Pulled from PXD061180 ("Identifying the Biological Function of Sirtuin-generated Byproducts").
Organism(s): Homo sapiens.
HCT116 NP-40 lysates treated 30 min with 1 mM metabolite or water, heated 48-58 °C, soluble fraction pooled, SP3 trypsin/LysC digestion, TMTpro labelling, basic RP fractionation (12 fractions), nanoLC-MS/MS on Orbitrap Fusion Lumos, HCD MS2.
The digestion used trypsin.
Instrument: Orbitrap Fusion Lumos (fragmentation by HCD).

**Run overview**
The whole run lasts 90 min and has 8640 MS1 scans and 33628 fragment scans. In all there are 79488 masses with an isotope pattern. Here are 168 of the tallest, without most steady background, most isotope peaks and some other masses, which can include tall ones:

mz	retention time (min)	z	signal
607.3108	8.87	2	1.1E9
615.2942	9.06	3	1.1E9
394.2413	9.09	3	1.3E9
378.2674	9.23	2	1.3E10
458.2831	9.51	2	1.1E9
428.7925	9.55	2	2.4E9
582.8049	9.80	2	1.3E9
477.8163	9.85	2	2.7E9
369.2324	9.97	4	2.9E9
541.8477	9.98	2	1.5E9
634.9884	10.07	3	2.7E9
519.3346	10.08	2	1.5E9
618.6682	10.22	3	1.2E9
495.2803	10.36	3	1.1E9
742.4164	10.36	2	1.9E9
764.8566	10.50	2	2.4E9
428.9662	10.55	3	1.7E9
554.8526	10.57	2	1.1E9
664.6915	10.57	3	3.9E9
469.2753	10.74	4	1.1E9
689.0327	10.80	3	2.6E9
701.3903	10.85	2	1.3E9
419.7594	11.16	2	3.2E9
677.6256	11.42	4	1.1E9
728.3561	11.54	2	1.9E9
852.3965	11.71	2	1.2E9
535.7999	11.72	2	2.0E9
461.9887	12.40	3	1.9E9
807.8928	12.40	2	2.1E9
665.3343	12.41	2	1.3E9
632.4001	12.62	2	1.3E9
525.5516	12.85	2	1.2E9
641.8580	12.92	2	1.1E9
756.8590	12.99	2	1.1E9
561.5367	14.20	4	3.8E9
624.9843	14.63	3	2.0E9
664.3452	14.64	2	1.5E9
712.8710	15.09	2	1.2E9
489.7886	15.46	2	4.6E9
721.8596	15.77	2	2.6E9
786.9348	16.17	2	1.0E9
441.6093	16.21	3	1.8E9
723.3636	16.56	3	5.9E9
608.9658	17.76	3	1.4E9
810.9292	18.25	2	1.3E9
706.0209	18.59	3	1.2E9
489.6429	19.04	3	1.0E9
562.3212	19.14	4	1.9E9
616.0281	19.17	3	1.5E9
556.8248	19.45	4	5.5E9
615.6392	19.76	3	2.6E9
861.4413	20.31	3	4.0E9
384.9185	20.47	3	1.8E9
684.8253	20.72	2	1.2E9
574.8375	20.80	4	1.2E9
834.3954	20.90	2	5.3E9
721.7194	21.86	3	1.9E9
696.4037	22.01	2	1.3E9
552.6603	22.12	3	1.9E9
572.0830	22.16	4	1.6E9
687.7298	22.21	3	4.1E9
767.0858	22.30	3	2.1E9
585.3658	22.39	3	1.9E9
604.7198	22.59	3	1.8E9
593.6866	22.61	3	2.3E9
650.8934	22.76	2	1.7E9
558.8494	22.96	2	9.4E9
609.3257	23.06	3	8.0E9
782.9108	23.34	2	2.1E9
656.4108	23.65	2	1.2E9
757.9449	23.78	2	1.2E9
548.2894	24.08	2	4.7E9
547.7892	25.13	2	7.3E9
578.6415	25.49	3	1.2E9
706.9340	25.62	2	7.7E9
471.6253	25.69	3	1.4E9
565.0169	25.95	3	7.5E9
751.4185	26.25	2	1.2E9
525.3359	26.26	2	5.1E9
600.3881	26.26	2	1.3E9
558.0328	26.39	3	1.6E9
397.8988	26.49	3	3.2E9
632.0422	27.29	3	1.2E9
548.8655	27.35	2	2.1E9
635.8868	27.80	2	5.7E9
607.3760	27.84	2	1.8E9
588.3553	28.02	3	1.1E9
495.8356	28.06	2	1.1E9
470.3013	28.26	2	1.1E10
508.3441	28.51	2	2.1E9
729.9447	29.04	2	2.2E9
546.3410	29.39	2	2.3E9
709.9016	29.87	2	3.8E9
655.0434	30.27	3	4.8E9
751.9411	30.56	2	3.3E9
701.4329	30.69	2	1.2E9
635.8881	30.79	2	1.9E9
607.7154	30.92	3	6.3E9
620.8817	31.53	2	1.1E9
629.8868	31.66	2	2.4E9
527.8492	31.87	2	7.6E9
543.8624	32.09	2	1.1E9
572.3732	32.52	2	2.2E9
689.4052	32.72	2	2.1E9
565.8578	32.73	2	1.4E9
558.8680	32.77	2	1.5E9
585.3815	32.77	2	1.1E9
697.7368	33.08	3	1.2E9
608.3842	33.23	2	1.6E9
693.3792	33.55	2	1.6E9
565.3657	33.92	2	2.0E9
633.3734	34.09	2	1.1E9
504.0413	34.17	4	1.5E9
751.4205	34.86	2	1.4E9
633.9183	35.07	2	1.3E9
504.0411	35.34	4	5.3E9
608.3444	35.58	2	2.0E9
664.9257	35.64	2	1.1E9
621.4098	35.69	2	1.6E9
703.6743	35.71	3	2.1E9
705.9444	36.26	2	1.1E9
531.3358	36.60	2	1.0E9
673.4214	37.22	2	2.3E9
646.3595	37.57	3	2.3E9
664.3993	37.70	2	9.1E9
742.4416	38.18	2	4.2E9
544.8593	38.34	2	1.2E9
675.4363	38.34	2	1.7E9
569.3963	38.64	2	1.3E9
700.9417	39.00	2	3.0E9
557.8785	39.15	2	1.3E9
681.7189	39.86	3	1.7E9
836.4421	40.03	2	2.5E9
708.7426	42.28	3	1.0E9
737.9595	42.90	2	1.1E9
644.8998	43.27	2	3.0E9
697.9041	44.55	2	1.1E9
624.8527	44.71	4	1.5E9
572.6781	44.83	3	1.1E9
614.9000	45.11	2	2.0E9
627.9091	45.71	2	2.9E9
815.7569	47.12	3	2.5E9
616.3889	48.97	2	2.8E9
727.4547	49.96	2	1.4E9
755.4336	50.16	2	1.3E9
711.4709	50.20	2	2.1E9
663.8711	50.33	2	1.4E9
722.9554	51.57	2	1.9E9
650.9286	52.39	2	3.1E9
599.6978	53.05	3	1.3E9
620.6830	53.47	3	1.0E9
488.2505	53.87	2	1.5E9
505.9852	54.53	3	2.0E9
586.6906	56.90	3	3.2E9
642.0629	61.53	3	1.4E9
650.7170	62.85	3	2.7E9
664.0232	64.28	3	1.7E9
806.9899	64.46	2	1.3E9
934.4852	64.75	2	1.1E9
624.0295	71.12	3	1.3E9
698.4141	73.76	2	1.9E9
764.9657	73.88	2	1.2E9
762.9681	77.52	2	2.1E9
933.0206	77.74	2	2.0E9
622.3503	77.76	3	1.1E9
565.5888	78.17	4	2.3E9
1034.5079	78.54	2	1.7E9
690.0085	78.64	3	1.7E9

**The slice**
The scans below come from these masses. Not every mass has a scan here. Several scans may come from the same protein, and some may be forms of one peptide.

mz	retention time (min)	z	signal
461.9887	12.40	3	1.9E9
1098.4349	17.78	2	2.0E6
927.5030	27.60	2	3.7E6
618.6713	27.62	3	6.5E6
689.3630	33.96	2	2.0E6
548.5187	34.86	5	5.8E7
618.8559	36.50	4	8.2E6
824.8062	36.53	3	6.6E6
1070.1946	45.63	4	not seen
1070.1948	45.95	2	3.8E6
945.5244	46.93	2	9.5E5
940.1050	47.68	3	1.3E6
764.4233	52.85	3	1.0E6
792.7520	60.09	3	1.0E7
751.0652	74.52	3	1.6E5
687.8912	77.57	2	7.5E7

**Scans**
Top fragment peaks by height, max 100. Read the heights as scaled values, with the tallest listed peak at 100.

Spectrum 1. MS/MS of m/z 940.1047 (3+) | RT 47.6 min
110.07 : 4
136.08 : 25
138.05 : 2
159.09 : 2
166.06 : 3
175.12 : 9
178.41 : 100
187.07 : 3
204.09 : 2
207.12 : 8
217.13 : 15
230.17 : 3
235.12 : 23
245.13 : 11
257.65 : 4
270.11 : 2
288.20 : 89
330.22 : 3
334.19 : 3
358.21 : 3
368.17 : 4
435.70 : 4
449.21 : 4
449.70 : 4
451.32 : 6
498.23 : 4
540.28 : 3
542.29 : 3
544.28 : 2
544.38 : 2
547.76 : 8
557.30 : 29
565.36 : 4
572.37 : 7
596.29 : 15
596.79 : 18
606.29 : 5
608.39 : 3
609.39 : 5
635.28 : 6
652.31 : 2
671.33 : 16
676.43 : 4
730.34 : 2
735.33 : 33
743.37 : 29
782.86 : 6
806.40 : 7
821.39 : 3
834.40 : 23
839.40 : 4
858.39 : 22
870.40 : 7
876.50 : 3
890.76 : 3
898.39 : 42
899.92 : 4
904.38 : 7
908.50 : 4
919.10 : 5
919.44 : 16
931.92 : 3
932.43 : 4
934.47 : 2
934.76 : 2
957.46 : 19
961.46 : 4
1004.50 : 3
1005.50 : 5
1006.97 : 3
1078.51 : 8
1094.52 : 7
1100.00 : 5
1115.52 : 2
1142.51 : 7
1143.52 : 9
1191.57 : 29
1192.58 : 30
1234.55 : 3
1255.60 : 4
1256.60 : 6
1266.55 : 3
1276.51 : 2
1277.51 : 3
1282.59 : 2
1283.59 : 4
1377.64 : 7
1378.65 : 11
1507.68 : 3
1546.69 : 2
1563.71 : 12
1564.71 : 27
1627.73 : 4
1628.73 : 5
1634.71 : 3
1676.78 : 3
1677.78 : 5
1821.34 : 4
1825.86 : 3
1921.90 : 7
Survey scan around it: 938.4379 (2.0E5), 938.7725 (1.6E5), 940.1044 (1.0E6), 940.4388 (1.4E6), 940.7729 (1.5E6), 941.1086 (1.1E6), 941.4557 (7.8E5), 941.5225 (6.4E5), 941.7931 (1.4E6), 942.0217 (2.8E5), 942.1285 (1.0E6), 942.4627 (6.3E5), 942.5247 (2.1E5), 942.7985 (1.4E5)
Peak identities: {"y1": 175.12, "y2": 288.20, "y5": 557.30, "y7": 743.37, "y8": 858.39, "y9": 957.46, "y10": 1094.52, "y10^2+": 547.76, "y11": 1191.57, "y11^2+": 596.29, "y13": 1377.64, "y15": 1563.71, "y16": 1676.78, "b3": 606.29, "b4": 735.33, "b5": 898.39, "b7": 1142.51, "b8": 1255.60, "b12": 1627.73, "y5-NH3": 540.28, "b3-CH4SO": 542.29, "b4-CH4SO": 671.33, "b5-CH4SO": 834.40, "b7-CH4SO": 1078.51, "a5": 870.40, "GE internal": 187.07, "PH-CO internal": 207.12, "PF-CO internal": 217.13, "PH internal": 235.12, "PF internal": 245.13, "PGD internal": 270.11, "PHV internal": 334.19, "PFI internal": 358.21, "PHVD internal": 449.21, "PFIGE internal": 544.28, "PHVDGE internal": 635.28, "imm H": 110.07, "imm Y": 136.08, "y11^2+ 13C": 596.79, "b7 13C": 1143.52, "y11 13C": 1192.58, "y13 13C": 1378.65, "b12 13C": 1628.73, "y16 13C": 1677.78}
Call: [TMTpro]-D[Dehydrated]GM[Oxidation]EYPFIGEGEPHVDGEPGDLR - 85%
Protein: DnaJ homolog subfamily B member 11 (DNAJB11, Q9UBS4)

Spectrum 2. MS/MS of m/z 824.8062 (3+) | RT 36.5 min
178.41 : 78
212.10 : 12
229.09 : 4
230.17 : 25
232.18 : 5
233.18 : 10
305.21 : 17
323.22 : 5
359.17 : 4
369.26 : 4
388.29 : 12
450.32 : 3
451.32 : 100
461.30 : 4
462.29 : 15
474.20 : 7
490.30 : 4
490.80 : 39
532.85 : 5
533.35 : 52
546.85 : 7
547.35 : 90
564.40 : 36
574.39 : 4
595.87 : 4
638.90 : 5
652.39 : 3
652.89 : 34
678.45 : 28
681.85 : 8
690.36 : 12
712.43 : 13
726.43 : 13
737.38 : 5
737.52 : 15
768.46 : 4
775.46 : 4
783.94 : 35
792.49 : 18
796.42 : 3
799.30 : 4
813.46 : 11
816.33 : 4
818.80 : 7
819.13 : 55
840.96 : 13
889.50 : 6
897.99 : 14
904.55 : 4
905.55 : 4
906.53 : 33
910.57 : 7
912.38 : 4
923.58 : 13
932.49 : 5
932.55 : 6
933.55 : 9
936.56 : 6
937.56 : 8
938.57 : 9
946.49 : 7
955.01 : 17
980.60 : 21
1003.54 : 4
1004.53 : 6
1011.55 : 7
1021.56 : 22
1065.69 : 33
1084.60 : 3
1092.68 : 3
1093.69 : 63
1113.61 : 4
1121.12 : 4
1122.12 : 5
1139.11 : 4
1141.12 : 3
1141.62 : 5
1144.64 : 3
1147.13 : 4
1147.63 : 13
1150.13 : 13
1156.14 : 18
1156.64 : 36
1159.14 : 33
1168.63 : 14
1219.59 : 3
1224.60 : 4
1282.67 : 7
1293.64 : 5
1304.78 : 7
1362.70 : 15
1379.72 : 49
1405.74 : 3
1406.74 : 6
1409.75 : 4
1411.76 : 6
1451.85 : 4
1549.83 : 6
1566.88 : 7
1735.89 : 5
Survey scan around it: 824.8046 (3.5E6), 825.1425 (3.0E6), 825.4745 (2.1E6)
Peak identities: {"y1": 451.32, "y2": 564.40, "y3": 678.45, "y4": 792.49, "y5": 906.53, "y6": 1021.56, "y7": 1168.63, "y8": 1282.67, "y9": 1379.72, "y9^2+": 690.36, "y11": 1549.83, "y13": 1735.89, "b1": 737.52, "b1^2+": 369.26, "b3": 923.58, "b3^2+": 462.29, "b4": 980.60, "b4^2+": 490.80, "b5": 1093.69, "b5^2+": 547.35, "b6^2+": 595.87, "b7": 1304.78, "b7^2+": 652.89, "b8": 1451.85, "b8^2+": 726.43, "b9": 1566.88, "b9^2+": 783.94, "b10^2+": 840.96, "b11^2+": 897.99, "b12^2+": 955.01, "b13^2+": 1011.55, "y4-NH3": 775.46, "y5-NH3": 889.50, "y6-H2O": 1003.54, "y6-NH3": 1004.53, "y9-NH3": 1362.70, "y9-NH3^2+": 681.85, "b12-NH3^2+": 946.49, "a5": 1065.69, "precursor-H2O^3+": 818.80, "precursor-NH3^3+": 819.13, "PN internal": 212.10, "NN internal": 229.09, "PNF internal": 359.17, "PNFD internal": 474.20, "tag ion": 305.21}
Call: [TMTpro]-K[TMTpro]GEGLPNFDNNNIK[TMTpro] - 99%
Protein: DnaJ homolog subfamily B member 11 (DNAJB11, Q9UBS4)

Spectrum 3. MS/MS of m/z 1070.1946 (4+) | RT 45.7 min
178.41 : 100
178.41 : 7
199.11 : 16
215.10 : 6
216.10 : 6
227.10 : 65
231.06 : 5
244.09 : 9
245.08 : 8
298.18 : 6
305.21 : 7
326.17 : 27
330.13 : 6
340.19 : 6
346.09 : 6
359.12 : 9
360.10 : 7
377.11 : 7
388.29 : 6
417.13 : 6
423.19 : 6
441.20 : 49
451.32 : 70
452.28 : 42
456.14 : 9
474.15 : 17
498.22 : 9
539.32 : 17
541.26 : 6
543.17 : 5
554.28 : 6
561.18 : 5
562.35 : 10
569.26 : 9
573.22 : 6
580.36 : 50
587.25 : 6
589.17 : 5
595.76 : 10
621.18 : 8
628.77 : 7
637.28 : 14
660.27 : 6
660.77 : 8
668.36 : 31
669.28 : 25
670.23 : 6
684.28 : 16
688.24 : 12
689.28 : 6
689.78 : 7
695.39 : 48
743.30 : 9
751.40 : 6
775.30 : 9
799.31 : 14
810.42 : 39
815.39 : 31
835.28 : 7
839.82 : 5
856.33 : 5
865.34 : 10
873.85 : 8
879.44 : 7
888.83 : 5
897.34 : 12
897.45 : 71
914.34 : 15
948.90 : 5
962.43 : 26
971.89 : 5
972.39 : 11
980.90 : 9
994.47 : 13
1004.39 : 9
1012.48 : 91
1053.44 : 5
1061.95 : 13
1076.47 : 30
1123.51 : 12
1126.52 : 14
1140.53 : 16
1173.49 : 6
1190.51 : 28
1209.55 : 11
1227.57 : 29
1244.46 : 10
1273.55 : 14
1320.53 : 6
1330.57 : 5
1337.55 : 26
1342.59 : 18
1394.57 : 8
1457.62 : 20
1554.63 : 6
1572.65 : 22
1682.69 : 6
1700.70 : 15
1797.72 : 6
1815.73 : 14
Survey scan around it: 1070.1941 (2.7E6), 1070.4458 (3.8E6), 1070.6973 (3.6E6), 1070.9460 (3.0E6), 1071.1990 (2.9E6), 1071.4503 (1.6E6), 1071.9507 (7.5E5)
Peak identities: {"y1": 451.32, "y2": 580.36, "y3": 695.39, "y4": 810.42, "y5": 897.45, "y6": 1012.48, "y7": 1140.53, "y8": 1227.57, "y9": 1342.59, "y10": 1457.62, "y11": 1572.65, "y13": 1700.70, "y14": 1815.73, "b1": 452.28, "b2": 539.32, "b3": 668.36, "b5": 962.43, "b6": 1076.47, "b7": 1190.51, "b8": 1337.55, "b9": 1394.57, "y2-H2O": 562.35, "y5-H2O": 879.44, "y6-H2O": 994.47, "y7-NH3": 1123.51, "y8-H2O": 1209.55, "y11-H2O": 1554.63, "y13-H2O": 1682.69, "y14-H2O": 1797.72, "y15-H2O^2+": 948.90, "y17-H2O^2+": 1061.95, "b7-NH3": 1173.49, "b8-CH4SO": 1273.55, "b8-NH3": 1320.53, "b9-CH4SO": 1330.57, "PE-CO internal": 199.11, "DV internal": 215.10, "SQ internal": 216.10, "PE internal": 227.10, "DD internal": 231.06, "QD internal": 244.09, "DE internal": 245.08, "DLP internal": 326.17, "DVD internal": 330.13, "LPE internal": 340.19, "DDD internal": 346.09, "GGDE internal": 359.12, "DED internal": 360.10, "M[Oxidation]GGD internal": 377.11, "GDED internal": 417.13, "PEVD internal": 441.20, "PEVDG internal": 498.22, "PEVDGA internal": 569.26, "tag ion": 305.21}
Call: [TMTpro]-FSEM[Dioxidation]MNNM[Oxidation]GGDEDVDLPEVDGADDDSQDSDDEK[TMTpro] - 55% / [TMTpro]-FSEMM[Dioxidation]NNM[Oxidation]GGDEDVDLPEVDGADDDSQDSDDEK[TMTpro] - 35%
Protein: Prostaglandin E synthase 3 (PTGES3, Q15185)

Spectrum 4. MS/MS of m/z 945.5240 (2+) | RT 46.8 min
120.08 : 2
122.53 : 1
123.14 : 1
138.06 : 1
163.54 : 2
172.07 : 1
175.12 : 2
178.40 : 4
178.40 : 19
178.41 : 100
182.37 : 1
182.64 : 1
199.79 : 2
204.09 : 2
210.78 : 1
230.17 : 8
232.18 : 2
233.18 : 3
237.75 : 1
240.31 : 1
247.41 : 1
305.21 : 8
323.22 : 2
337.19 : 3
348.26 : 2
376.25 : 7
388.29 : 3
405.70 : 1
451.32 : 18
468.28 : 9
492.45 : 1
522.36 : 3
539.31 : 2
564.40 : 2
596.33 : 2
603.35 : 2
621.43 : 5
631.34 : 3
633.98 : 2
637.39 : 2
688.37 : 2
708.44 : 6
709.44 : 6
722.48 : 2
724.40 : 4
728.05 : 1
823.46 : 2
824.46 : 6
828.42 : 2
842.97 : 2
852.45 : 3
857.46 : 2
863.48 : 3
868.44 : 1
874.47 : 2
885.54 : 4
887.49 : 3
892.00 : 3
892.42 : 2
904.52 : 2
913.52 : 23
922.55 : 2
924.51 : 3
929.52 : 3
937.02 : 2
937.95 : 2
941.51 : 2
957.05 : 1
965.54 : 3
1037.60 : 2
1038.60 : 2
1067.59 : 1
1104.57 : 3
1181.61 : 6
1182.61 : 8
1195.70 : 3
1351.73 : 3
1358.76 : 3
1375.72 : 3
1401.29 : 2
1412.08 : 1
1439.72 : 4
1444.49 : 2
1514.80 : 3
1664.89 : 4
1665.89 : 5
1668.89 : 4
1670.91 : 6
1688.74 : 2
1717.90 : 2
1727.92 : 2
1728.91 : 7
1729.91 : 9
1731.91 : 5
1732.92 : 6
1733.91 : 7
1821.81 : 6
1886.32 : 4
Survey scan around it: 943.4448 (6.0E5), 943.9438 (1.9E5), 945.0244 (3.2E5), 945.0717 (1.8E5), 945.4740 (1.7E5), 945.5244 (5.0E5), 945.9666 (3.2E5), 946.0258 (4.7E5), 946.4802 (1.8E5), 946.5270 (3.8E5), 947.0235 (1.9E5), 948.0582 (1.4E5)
Peak identities: {"y1": 451.32, "y2": 522.36, "y3": 708.44, "y4": 823.46, "y5": 924.51, "y6": 1037.60, "b1": 376.25, "b2": 539.31, "b3": 596.33, "b4": 724.40, "b5": 852.45, "b6": 965.54, "b8": 1181.61, "a1": 348.26, "a5": 824.46, "tag ion": 305.21, "y3 13C": 709.44, "y6 13C": 1038.60, "b8 13C": 1182.61}
Call: [TMTpro]-AYGQQLTDWAK[TMTpro] isolated at M+1 - 90%
Protein: Protein kinase C and casein kinase substrate in neurons protein 1 (PACSIN1, Q9BY11)

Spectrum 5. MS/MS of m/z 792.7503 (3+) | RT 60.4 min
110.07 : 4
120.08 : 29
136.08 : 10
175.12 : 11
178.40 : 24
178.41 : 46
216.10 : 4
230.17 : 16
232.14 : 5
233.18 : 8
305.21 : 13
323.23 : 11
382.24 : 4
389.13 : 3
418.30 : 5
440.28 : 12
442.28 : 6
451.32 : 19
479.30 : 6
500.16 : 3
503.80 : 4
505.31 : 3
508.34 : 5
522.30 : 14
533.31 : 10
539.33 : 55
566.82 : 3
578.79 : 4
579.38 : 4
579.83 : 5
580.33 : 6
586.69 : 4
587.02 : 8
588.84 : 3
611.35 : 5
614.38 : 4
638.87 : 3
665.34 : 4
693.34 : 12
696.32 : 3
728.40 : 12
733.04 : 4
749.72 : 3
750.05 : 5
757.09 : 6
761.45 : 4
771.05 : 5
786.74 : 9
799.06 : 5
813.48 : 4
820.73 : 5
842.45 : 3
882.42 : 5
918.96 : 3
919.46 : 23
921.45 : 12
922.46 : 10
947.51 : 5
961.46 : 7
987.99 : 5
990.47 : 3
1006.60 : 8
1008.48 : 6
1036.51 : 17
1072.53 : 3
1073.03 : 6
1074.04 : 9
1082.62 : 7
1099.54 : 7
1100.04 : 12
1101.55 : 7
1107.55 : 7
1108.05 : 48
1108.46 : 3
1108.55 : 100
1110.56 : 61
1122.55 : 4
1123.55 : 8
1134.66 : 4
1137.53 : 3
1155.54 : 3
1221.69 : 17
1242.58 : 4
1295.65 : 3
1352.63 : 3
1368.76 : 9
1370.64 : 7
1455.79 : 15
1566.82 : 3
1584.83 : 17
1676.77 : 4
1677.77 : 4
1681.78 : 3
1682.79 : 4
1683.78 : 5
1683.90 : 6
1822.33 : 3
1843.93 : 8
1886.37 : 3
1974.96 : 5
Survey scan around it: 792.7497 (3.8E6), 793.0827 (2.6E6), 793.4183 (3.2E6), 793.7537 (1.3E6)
Peak identities: no ion series assigned
Call: unknown

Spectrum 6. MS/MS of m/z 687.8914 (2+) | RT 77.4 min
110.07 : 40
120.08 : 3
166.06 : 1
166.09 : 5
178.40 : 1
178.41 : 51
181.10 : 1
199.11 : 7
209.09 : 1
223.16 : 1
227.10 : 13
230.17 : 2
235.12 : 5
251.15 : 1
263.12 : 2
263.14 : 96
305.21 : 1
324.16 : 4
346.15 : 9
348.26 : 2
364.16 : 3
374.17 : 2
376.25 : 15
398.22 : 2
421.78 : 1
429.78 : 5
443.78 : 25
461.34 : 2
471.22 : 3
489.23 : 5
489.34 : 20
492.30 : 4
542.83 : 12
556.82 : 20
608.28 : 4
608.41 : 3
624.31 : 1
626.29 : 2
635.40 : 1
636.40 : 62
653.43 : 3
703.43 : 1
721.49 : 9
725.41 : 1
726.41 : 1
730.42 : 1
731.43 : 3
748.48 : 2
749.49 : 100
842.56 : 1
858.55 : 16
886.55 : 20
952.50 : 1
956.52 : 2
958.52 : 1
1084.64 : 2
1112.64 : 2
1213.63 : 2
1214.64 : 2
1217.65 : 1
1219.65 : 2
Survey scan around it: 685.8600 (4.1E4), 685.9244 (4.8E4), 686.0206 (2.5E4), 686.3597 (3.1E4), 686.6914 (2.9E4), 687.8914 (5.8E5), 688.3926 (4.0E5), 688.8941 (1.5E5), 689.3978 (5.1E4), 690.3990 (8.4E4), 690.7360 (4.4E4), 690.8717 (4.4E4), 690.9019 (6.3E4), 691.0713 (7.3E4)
Peak identities: {"y1": 166.09, "y2": 263.14, "y4": 489.23, "y5": 626.29, "b1": 376.25, "b2": 489.34, "b3": 636.40, "b4": 749.49, "b5": 886.55, "b5^2+": 443.78, "b6^2+": 492.30, "b7": 1112.64, "b7^2+": 556.82, "y3-H2O": 374.17, "y4-H2O": 471.22, "y5-H2O": 608.28, "a1": 348.26, "a2": 461.34, "a3": 608.41, "a4": 721.49, "a5": 858.55, "a7": 1084.64, "PE-CO internal": 199.11, "PE-H2O internal": 209.09, "LH-CO internal": 223.16, "PE internal": 227.10, "HP internal": 235.12, "LH internal": 251.15, "PEP internal": 324.16, "HPE-H2O internal": 346.15, "HPE internal": 364.16, "FLH internal": 398.22, "imm H": 110.07, "imm F": 120.08, "tag ion": 305.21}
Call: [TMTpro]-AIFLHPEPF - 98%
Protein: Long-chain-fatty-acid--CoA ligase 5 (ACSL5, Q9ULC5) (or a close relative)

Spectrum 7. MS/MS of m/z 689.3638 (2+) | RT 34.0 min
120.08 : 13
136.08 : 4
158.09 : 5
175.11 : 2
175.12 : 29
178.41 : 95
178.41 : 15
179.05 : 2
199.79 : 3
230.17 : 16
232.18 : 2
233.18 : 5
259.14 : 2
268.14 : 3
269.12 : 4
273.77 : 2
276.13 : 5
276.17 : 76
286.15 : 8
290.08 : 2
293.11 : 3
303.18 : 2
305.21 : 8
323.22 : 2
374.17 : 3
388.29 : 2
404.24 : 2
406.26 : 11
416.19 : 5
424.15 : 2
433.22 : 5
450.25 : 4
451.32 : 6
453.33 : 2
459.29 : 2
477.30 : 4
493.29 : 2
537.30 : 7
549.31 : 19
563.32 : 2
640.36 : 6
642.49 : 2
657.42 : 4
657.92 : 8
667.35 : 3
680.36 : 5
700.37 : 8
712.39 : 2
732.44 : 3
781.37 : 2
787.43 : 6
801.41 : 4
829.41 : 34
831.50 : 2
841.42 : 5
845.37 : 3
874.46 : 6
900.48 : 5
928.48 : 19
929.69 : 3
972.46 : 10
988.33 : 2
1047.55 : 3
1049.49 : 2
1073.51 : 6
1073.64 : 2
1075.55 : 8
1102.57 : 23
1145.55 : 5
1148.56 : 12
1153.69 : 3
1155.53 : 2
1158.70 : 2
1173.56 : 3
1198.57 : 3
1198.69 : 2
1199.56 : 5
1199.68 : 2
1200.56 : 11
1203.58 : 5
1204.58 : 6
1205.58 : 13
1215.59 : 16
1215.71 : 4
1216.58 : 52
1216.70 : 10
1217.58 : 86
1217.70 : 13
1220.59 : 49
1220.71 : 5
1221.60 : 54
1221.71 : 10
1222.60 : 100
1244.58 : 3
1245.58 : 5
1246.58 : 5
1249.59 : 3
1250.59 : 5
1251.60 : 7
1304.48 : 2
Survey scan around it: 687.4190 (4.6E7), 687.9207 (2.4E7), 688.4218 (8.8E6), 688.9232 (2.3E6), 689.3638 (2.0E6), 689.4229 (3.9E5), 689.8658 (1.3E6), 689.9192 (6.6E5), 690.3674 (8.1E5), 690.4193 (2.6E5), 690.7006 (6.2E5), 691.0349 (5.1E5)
Peak identities: {"y1": 175.12, "y2": 303.18, "y3": 450.25, "y4": 549.31, "y6": 841.42, "y7": 972.46, "b1": 406.26, "b2": 537.30, "b3": 700.37, "b4": 829.41, "b5": 928.48, "b6": 1075.55, "y1-NH3": 158.09, "y2-NH3": 286.15, "y3-NH3": 433.22, "a4": 801.41, "a5": 900.48, "a6": 1047.55, "precursor-H2O^2+": 680.36, "imm F": 120.08, "imm Y": 136.08, "tag ion": 305.21}
Call: [TMTpro]-TMYEVFQR - 99%
Protein: Long-chain-fatty-acid--CoA ligase 5 (ACSL5, Q9ULC5)

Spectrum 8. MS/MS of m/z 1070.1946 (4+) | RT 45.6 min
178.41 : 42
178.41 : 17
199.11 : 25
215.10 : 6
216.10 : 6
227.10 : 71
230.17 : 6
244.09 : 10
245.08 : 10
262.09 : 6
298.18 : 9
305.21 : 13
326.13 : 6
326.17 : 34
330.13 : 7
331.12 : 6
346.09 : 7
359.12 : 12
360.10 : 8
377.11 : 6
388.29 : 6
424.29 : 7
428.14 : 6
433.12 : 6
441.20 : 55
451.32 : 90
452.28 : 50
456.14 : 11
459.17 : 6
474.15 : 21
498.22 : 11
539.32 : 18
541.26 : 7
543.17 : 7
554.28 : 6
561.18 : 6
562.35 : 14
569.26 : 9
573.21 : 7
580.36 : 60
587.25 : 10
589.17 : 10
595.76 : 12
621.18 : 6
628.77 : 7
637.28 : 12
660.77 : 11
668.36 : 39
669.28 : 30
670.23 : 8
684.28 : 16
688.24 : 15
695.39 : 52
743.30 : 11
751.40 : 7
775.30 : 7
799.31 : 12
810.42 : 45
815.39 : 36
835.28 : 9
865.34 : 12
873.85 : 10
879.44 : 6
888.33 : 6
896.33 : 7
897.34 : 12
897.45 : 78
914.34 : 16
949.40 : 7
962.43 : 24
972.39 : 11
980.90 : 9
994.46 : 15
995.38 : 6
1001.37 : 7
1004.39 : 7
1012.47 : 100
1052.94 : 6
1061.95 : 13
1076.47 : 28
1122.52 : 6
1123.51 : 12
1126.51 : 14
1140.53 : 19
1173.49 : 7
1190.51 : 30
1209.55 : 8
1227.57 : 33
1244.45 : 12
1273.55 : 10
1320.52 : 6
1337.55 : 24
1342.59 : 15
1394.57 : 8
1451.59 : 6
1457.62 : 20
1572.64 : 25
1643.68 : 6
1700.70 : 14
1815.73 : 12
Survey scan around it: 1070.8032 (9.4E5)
Peak identities: {"y1": 451.32, "y2": 580.36, "y3": 695.39, "y4": 810.42, "y5": 897.45, "y6": 1012.47, "y7": 1140.53, "y8": 1227.57, "y9": 1342.59, "y10": 1457.62, "y11": 1572.64, "y12": 1643.68, "y13": 1700.70, "y14": 1815.73, "b1": 452.28, "b2": 539.32, "b3": 668.36, "b5": 962.43, "b6": 1076.47, "b7": 1190.51, "b8": 1337.55, "b9": 1394.57, "b10": 1451.59, "y2-H2O": 562.35, "y5-H2O": 879.44, "y6-H2O": 994.46, "y7-H2O": 1122.52, "y7-NH3": 1123.51, "y8-H2O": 1209.55, "y15-NH3^2+": 949.40, "y17-H2O^2+": 1061.95, "b7-NH3": 1173.49, "b8-CH4SO": 1273.55, "b8-NH3": 1320.52, "a1": 424.29, "PE-CO internal": 199.11, "DV internal": 215.10, "SQ internal": 216.10, "PE internal": 227.10, "QD internal": 244.09, "DE internal": 245.08, "NM[Oxidation] internal": 262.09, "DLP internal": 326.17, "DVD internal": 330.13, "DSQ internal": 331.12, "DDD internal": 346.09, "GGDE internal": 359.12, "DED internal": 360.10, "M[Oxidation]GGD internal": 377.11, "DDDS internal": 433.12, "PEVD internal": 441.20, "DEDV internal": 459.17, "PEVDG internal": 498.22, "PEVDGA internal": 569.26, "tag ion": 305.21}
Call: [TMTpro]-FSEM[Dioxidation]MNNM[Oxidation]GGDEDVDLPEVDGADDDSQDSDDEK[TMTpro] - 50% / [TMTpro]-FSEMM[Dioxidation]NNM[Oxidation]GGDEDVDLPEVDGADDDSQDSDDEK[TMTpro] - 35%
Protein: Prostaglandin E synthase 3 (PTGES3, Q15185)

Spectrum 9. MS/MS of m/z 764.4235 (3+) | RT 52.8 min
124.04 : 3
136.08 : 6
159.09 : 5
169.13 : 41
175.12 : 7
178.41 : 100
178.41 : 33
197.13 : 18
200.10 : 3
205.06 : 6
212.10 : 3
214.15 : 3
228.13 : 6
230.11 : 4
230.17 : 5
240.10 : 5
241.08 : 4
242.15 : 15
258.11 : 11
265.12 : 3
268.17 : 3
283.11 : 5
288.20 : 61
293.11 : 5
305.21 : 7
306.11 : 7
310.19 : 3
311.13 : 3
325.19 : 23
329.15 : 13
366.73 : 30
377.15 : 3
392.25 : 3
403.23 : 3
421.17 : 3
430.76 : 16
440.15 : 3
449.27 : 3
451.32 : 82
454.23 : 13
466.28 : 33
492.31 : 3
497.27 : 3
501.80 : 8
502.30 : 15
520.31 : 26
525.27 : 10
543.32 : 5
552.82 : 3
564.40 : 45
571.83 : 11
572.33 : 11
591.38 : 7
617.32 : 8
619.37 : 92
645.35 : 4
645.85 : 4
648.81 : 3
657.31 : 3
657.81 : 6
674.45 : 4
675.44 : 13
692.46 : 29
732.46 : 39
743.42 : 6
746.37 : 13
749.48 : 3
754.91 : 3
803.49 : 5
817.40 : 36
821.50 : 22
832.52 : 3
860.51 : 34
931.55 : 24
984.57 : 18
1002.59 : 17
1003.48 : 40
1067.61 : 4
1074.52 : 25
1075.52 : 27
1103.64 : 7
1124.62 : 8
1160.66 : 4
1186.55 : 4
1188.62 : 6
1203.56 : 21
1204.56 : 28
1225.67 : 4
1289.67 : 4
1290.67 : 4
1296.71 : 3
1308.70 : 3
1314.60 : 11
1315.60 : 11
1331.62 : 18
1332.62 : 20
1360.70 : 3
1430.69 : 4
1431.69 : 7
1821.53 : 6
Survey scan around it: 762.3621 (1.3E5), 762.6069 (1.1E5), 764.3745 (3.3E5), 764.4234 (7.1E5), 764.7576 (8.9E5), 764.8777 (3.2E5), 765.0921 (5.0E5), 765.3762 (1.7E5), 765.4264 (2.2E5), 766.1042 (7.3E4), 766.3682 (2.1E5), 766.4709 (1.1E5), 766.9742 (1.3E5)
Peak identities: {"y1": 451.32, "y2": 564.40, "y3": 692.46, "y4": 821.50, "y5": 984.57, "y7": 1188.62, "y8": 1289.67, "y8^2+": 645.35, "y9": 1360.70, "b1": 392.25, "b2": 449.27, "b3": 520.31, "b4": 619.37, "b5": 732.46, "b6": 860.51, "b7": 931.55, "b8": 1002.59, "b9": 1103.64, "b10": 1160.66, "y3-H2O": 674.45, "y3-NH3": 675.44, "y4-H2O": 803.49, "y6-CH4SO": 1067.61, "y7-CH4SO": 1124.62, "y8-CH4SO": 1225.67, "y9-CH4SO": 1296.71, "b3-H2O": 502.30, "b11-NH3": 1290.67, "a3": 492.31, "a4": 591.38, "a6": 832.52, "ATG-H2O internal": 212.10, "GAV internal": 228.13, "ATG internal": 230.11, "TGM[Oxidation] internal": 306.11, "ATGM[Oxidation] internal": 377.15, "YEQ internal": 421.17, "M[Oxidation]YE internal": 440.15, "imm Y": 136.08, "tag ion": 305.21, "y8^2+ 13C": 645.85}
Call: [TMTpro]-SGAVLQAATGM[Oxidation]YEQLK[TMTpro] - 99%
Protein: 26S proteasome non-ATPase regulatory subunit 8 (PSMD8, P48556)

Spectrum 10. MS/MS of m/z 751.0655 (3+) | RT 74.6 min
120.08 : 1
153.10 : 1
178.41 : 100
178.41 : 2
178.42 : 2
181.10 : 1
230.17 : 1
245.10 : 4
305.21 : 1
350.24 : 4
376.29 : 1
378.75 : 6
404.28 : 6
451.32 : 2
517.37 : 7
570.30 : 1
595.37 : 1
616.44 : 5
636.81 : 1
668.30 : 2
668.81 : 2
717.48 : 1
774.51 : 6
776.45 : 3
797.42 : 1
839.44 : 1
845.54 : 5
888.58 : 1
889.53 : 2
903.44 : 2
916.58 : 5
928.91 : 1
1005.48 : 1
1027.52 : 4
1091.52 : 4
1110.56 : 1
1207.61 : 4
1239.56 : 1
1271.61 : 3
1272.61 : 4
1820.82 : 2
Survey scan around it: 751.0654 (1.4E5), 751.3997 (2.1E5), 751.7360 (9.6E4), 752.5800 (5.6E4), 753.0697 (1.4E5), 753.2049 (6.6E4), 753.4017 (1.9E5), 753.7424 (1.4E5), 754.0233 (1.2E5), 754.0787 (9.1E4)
Peak identities: {"y4": 570.30, "y7": 903.44, "y9": 1091.52, "y11^2+": 668.30, "b1": 404.28, "b2": 517.37, "b3": 616.44, "b4": 717.48, "b5": 774.51, "b6": 845.54, "b7": 916.58, "y7-CH4SO": 839.44, "y9-CH4SO": 1027.52, "y11-CH4SO": 1271.61, "a1": 376.29, "a7": 888.58, "imm F": 120.08, "tag ion": 305.21, "y11^2+ 13C": 668.81, "y11-CH4SO 13C": 1272.61}
Call: [TMTpro]-VIVTGAAPM[Oxidation]STSVM[Oxidation]TFFR - 99%
Protein: Long-chain-fatty-acid--CoA ligase 5 (ACSL5, Q9ULC5)

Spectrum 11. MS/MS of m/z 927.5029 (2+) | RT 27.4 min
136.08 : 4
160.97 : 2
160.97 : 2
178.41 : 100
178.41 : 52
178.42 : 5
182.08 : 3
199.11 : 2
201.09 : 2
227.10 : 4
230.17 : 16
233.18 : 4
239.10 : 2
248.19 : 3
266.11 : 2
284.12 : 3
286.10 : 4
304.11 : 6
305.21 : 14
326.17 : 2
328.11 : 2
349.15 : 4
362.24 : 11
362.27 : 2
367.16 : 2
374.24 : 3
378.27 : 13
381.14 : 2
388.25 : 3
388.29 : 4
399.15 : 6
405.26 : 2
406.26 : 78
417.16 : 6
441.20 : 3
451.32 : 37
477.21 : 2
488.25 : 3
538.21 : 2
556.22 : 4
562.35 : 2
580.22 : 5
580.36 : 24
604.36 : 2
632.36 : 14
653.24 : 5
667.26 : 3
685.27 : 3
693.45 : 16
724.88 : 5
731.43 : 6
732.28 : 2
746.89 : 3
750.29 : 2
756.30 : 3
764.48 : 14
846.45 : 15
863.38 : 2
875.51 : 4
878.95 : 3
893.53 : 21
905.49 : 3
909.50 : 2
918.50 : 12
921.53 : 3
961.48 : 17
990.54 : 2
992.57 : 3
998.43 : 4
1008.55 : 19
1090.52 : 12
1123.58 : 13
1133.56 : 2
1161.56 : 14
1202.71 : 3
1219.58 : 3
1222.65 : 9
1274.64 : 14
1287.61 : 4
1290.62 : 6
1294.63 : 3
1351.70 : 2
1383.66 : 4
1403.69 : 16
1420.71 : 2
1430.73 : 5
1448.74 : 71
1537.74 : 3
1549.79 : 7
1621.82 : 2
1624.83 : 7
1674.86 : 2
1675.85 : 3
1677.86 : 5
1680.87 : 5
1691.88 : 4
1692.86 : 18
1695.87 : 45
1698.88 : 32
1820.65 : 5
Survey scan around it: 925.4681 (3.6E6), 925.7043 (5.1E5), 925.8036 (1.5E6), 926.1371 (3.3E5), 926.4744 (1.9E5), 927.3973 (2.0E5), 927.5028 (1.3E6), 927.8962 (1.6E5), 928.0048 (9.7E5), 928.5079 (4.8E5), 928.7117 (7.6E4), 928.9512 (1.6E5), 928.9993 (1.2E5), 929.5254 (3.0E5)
Peak identities: {"y1": 451.32, "y2": 580.36, "y3": 693.45, "y4": 764.48, "y5": 893.53, "y6": 1008.55, "y7": 1123.58, "y8": 1222.65, "y9": 1351.70, "y10": 1448.74, "y10^2+": 724.88, "b1": 406.26, "b3": 632.36, "b4": 731.43, "b5": 846.45, "b6": 961.48, "b7": 1090.52, "b8": 1161.56, "b9": 1274.64, "b10": 1403.69, "y2-H2O": 562.35, "y5-H2O": 875.51, "y6-H2O": 990.54, "y10-H2O": 1430.73, "a1": 378.27, "a3": 604.36, "a8": 1133.56, "precursor-H2O^2+": 918.50, "PE-CO internal": 199.11, "EA internal": 201.09, "PE internal": 227.10, "PEV internal": 326.17, "PEVD internal": 441.20, "PEVDD internal": 556.22, "PEVDDE internal": 685.27, "tag ion": 305.21}
Call: [TMTpro]-TPEVDDEALEK[TMTpro] - 99%
Protein: Beta-lactoglobulin (LGB, P02754, Bos taurus), a common contaminant

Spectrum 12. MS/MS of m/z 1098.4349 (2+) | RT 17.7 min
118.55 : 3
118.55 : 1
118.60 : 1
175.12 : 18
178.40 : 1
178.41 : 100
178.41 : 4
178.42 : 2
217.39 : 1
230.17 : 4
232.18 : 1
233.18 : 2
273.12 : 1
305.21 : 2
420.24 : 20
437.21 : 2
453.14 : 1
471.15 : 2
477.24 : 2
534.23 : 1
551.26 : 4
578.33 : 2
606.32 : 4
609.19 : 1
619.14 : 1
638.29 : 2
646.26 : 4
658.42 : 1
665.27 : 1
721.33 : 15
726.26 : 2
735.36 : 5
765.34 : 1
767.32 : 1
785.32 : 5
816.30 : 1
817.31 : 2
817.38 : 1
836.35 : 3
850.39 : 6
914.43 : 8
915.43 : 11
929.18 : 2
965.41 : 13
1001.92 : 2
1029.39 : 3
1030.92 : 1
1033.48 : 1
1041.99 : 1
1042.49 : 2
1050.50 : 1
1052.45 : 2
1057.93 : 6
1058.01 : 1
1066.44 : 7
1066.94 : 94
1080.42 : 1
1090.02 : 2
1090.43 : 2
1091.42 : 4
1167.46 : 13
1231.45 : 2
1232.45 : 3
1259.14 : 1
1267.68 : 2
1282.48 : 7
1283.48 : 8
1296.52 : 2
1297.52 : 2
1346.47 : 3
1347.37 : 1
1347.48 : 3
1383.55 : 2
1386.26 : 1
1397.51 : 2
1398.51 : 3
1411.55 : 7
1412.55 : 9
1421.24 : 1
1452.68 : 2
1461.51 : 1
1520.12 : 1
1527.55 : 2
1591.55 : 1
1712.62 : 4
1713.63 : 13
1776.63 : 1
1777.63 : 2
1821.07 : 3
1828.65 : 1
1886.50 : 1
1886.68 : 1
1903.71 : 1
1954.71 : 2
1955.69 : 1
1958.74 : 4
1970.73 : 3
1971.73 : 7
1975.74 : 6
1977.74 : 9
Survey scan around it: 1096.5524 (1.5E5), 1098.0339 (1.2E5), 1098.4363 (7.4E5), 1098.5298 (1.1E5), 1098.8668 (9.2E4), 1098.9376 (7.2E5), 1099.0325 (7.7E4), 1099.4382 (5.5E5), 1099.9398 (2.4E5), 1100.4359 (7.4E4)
Peak identities: {"y1": 175.12, "y3": 437.21, "y4": 551.26, "y5": 638.29, "y6": 785.32, "y8": 1029.39, "y10": 1231.45, "y11": 1346.47, "y12": 1461.51, "y14": 1776.63, "b1": 420.24, "b2": 606.32, "b3": 735.36, "b4": 850.39, "b6": 1052.45, "b8": 1296.52, "b9": 1411.55, "y2-NH3": 273.12, "y4-NH3": 534.23, "y6-CH4SO": 721.33, "y6-H2O": 767.32, "y7-CH4SO": 836.35, "y9-CH4SO": 1080.42, "y10-CH4SO": 1167.46, "y11-CH4SO": 1282.48, "y12-CH4SO": 1397.51, "y14-CH4SO": 1712.62, "a2": 578.33, "a9": 1383.55, "precursor-CH4SO^2+": 1066.44, "tag ion": 305.21, "y10 13C": 1232.45, "y11-CH4SO 13C": 1283.48, "b8 13C": 1297.52, "y11 13C": 1347.48, "y12-CH4SO 13C": 1398.51, "b9 13C": 1412.55, "y14 13C": 1777.63}
Call: [TMTpro]-DWEDDSDEDM[Oxidation]SNFDR - 99%
Protein: Prostaglandin E synthase 3 (PTGES3, Q15185)

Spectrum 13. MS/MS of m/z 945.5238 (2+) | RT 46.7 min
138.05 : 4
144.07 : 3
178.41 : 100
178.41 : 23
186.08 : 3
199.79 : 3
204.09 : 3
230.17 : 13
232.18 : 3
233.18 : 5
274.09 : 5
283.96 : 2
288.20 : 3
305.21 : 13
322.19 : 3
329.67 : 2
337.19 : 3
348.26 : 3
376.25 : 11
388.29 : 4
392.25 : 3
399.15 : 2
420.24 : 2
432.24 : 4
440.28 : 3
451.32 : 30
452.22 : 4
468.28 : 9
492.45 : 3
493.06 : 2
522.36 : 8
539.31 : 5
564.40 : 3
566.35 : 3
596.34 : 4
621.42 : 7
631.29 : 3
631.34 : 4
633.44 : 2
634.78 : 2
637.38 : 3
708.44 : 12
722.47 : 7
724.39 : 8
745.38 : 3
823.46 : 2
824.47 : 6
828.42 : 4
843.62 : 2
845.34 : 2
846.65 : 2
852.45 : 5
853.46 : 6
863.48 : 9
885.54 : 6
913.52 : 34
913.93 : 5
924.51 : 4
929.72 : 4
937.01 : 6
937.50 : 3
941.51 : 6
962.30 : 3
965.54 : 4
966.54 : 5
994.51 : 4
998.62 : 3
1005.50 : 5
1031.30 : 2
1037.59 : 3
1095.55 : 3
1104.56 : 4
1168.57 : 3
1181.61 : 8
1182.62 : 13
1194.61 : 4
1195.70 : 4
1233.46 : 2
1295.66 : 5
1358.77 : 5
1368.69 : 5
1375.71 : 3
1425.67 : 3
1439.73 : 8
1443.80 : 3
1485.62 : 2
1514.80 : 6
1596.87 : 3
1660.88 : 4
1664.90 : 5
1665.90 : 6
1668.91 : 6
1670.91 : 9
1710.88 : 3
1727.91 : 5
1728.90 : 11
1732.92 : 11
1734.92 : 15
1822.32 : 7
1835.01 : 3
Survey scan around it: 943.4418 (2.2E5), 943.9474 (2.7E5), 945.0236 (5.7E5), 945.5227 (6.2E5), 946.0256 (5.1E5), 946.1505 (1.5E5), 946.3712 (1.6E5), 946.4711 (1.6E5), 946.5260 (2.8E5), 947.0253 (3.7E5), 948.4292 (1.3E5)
Peak identities: {"y1": 451.32, "y2": 522.36, "y3": 708.44, "y4": 823.46, "y5": 924.51, "y6": 1037.59, "b1": 376.25, "b2": 539.31, "b3": 596.34, "b4": 724.39, "b5": 852.45, "b6": 965.54, "b8": 1181.61, "a1": 348.26, "tag ion": 305.21, "y4 13C": 824.47, "b5 13C": 853.46, "b6 13C": 966.54, "b8 13C": 1182.62}
Call: [TMTpro]-AYGQQLTDWAK[TMTpro] isolated at M+1 - 99%
Protein: Protein kinase C and casein kinase substrate in neurons protein 1 (PACSIN1, Q9BY11)

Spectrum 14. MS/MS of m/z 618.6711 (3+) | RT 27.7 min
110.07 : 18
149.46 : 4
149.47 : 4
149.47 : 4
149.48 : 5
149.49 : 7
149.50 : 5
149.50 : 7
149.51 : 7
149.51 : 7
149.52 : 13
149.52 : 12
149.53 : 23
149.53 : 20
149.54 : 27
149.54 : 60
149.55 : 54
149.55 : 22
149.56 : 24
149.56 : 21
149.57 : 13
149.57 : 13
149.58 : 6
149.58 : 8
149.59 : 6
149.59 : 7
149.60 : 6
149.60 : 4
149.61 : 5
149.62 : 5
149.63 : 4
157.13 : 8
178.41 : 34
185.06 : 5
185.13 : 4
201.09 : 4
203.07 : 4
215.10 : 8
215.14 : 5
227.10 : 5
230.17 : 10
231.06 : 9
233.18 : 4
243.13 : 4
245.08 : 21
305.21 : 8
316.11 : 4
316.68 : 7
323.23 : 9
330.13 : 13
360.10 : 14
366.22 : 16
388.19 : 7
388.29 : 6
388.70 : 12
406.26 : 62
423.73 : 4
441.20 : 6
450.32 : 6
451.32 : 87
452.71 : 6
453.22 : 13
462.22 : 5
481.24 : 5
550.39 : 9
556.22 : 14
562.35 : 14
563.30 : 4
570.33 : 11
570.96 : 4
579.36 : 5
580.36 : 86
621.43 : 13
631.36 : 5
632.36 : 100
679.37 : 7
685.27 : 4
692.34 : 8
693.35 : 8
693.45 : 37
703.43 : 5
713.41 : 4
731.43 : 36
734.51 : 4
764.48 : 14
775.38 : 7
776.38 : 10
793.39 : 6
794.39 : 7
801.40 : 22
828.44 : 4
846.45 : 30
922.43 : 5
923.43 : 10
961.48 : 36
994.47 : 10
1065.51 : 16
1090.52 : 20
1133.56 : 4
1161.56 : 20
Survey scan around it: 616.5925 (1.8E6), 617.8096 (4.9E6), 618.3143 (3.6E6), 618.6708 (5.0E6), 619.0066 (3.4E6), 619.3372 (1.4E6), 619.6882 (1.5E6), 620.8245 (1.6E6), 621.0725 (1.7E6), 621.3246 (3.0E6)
The same neutral mass as scan 11, at another charge and at about the same time. The peaks in common include scan 11's b5, b6, b7, b8, y1, y2, y3 and y4.
Peak identities: {"y1": 451.32, "y2": 580.36, "y3": 693.45, "y4": 764.48, "b1": 406.26, "b3": 632.36, "b4": 731.43, "b5": 846.45, "b6": 961.48, "b7": 1090.52, "b8": 1161.56, "y2-H2O": 562.35, "b4-H2O": 713.41, "b5-H2O": 828.44, "a4": 703.43, "a8": 1133.56, "DEA internal": 316.11, "VDD internal": 330.13, "DDE internal": 360.10, "PEVD internal": 441.20, "PEVDD internal": 556.22, "PEVDDE internal": 685.27, "tag ion": 305.21}
Call: [TMTpro]-TPEVDDEALEK[TMTpro] - 99%
Protein: Beta-lactoglobulin (LGB, P02754, Bos taurus), a common contaminant

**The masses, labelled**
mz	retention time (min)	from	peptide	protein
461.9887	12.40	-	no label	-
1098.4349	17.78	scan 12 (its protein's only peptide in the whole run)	[TMTpro]-DWEDDSDEDM[Oxidation]SNFDR	PTGES3 (rests on one peptide)
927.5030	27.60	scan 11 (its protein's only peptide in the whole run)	[TMTpro]-TPEVDDEALEK[TMTpro]	LGB of Bos taurus, a contaminant (rests on one peptide)
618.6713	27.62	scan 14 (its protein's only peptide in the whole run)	[TMTpro]-TPEVDDEALEK[TMTpro]	LGB of Bos taurus, a contaminant (rests on one peptide)
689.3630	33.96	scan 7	[TMTpro]-TMYEVFQR	ACSL5
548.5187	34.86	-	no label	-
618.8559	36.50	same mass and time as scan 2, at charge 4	[TMTpro]-K[TMTpro]GEGLPNFDNNNIK[TMTpro]	DNAJB11
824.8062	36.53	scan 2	[TMTpro]-K[TMTpro]GEGLPNFDNNNIK[TMTpro]	DNAJB11
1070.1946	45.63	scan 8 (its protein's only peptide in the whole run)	[TMTpro]-FSEM[Dioxidation]MNNM[Oxidation]GGDEDVDLPEVDGADDDSQDSDDEK[TMTpro] (site uncertain)	PTGES3 (rests on one peptide)
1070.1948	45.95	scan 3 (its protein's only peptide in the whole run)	[TMTpro]-FSEM[Dioxidation]MNNM[Oxidation]GGDEDVDLPEVDGADDDSQDSDDEK[TMTpro] (site uncertain)	PTGES3 (rests on one peptide)
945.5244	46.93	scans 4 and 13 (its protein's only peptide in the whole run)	[TMTpro]-AYGQQLTDWAK[TMTpro] isolated at M+1	PACSIN1 (rests on one peptide)
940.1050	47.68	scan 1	[TMTpro]-D[Dehydrated]GM[Oxidation]EYPFIGEGEPHVDGEPGDLR	DNAJB11
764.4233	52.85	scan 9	[TMTpro]-SGAVLQAATGM[Oxidation]YEQLK[TMTpro]	PSMD8
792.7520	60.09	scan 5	no label	-
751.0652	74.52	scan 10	[TMTpro]-VIVTGAAPM[Oxidation]STSVM[Oxidation]TFFR	ACSL5
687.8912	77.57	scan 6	[TMTpro]-AIFLHPEPF	ACSL5 (or a close relative)

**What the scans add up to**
- Scans 1 and 2: 2 peptides of DnaJ homolog subfamily B member 11 (DNAJB11, Q9UBS4). These scans cover residues 218-240 and 302-315 of its 358 residues.
- Scans 3, 8 and 12: 2 peptides of Prostaglandin E synthase 3 (PTGES3, Q15185). These scans cover residues 108-155 of its 160 residues.
- Scans 6, 7 and 10: 3 peptides of Long-chain-fatty-acid--CoA ligase 5 (ACSL5, Q9ULC5). These scans cover residues 76-83, 415-432 and 640-648 of its 683 residues. 1 of the peptides could also come from a close relative.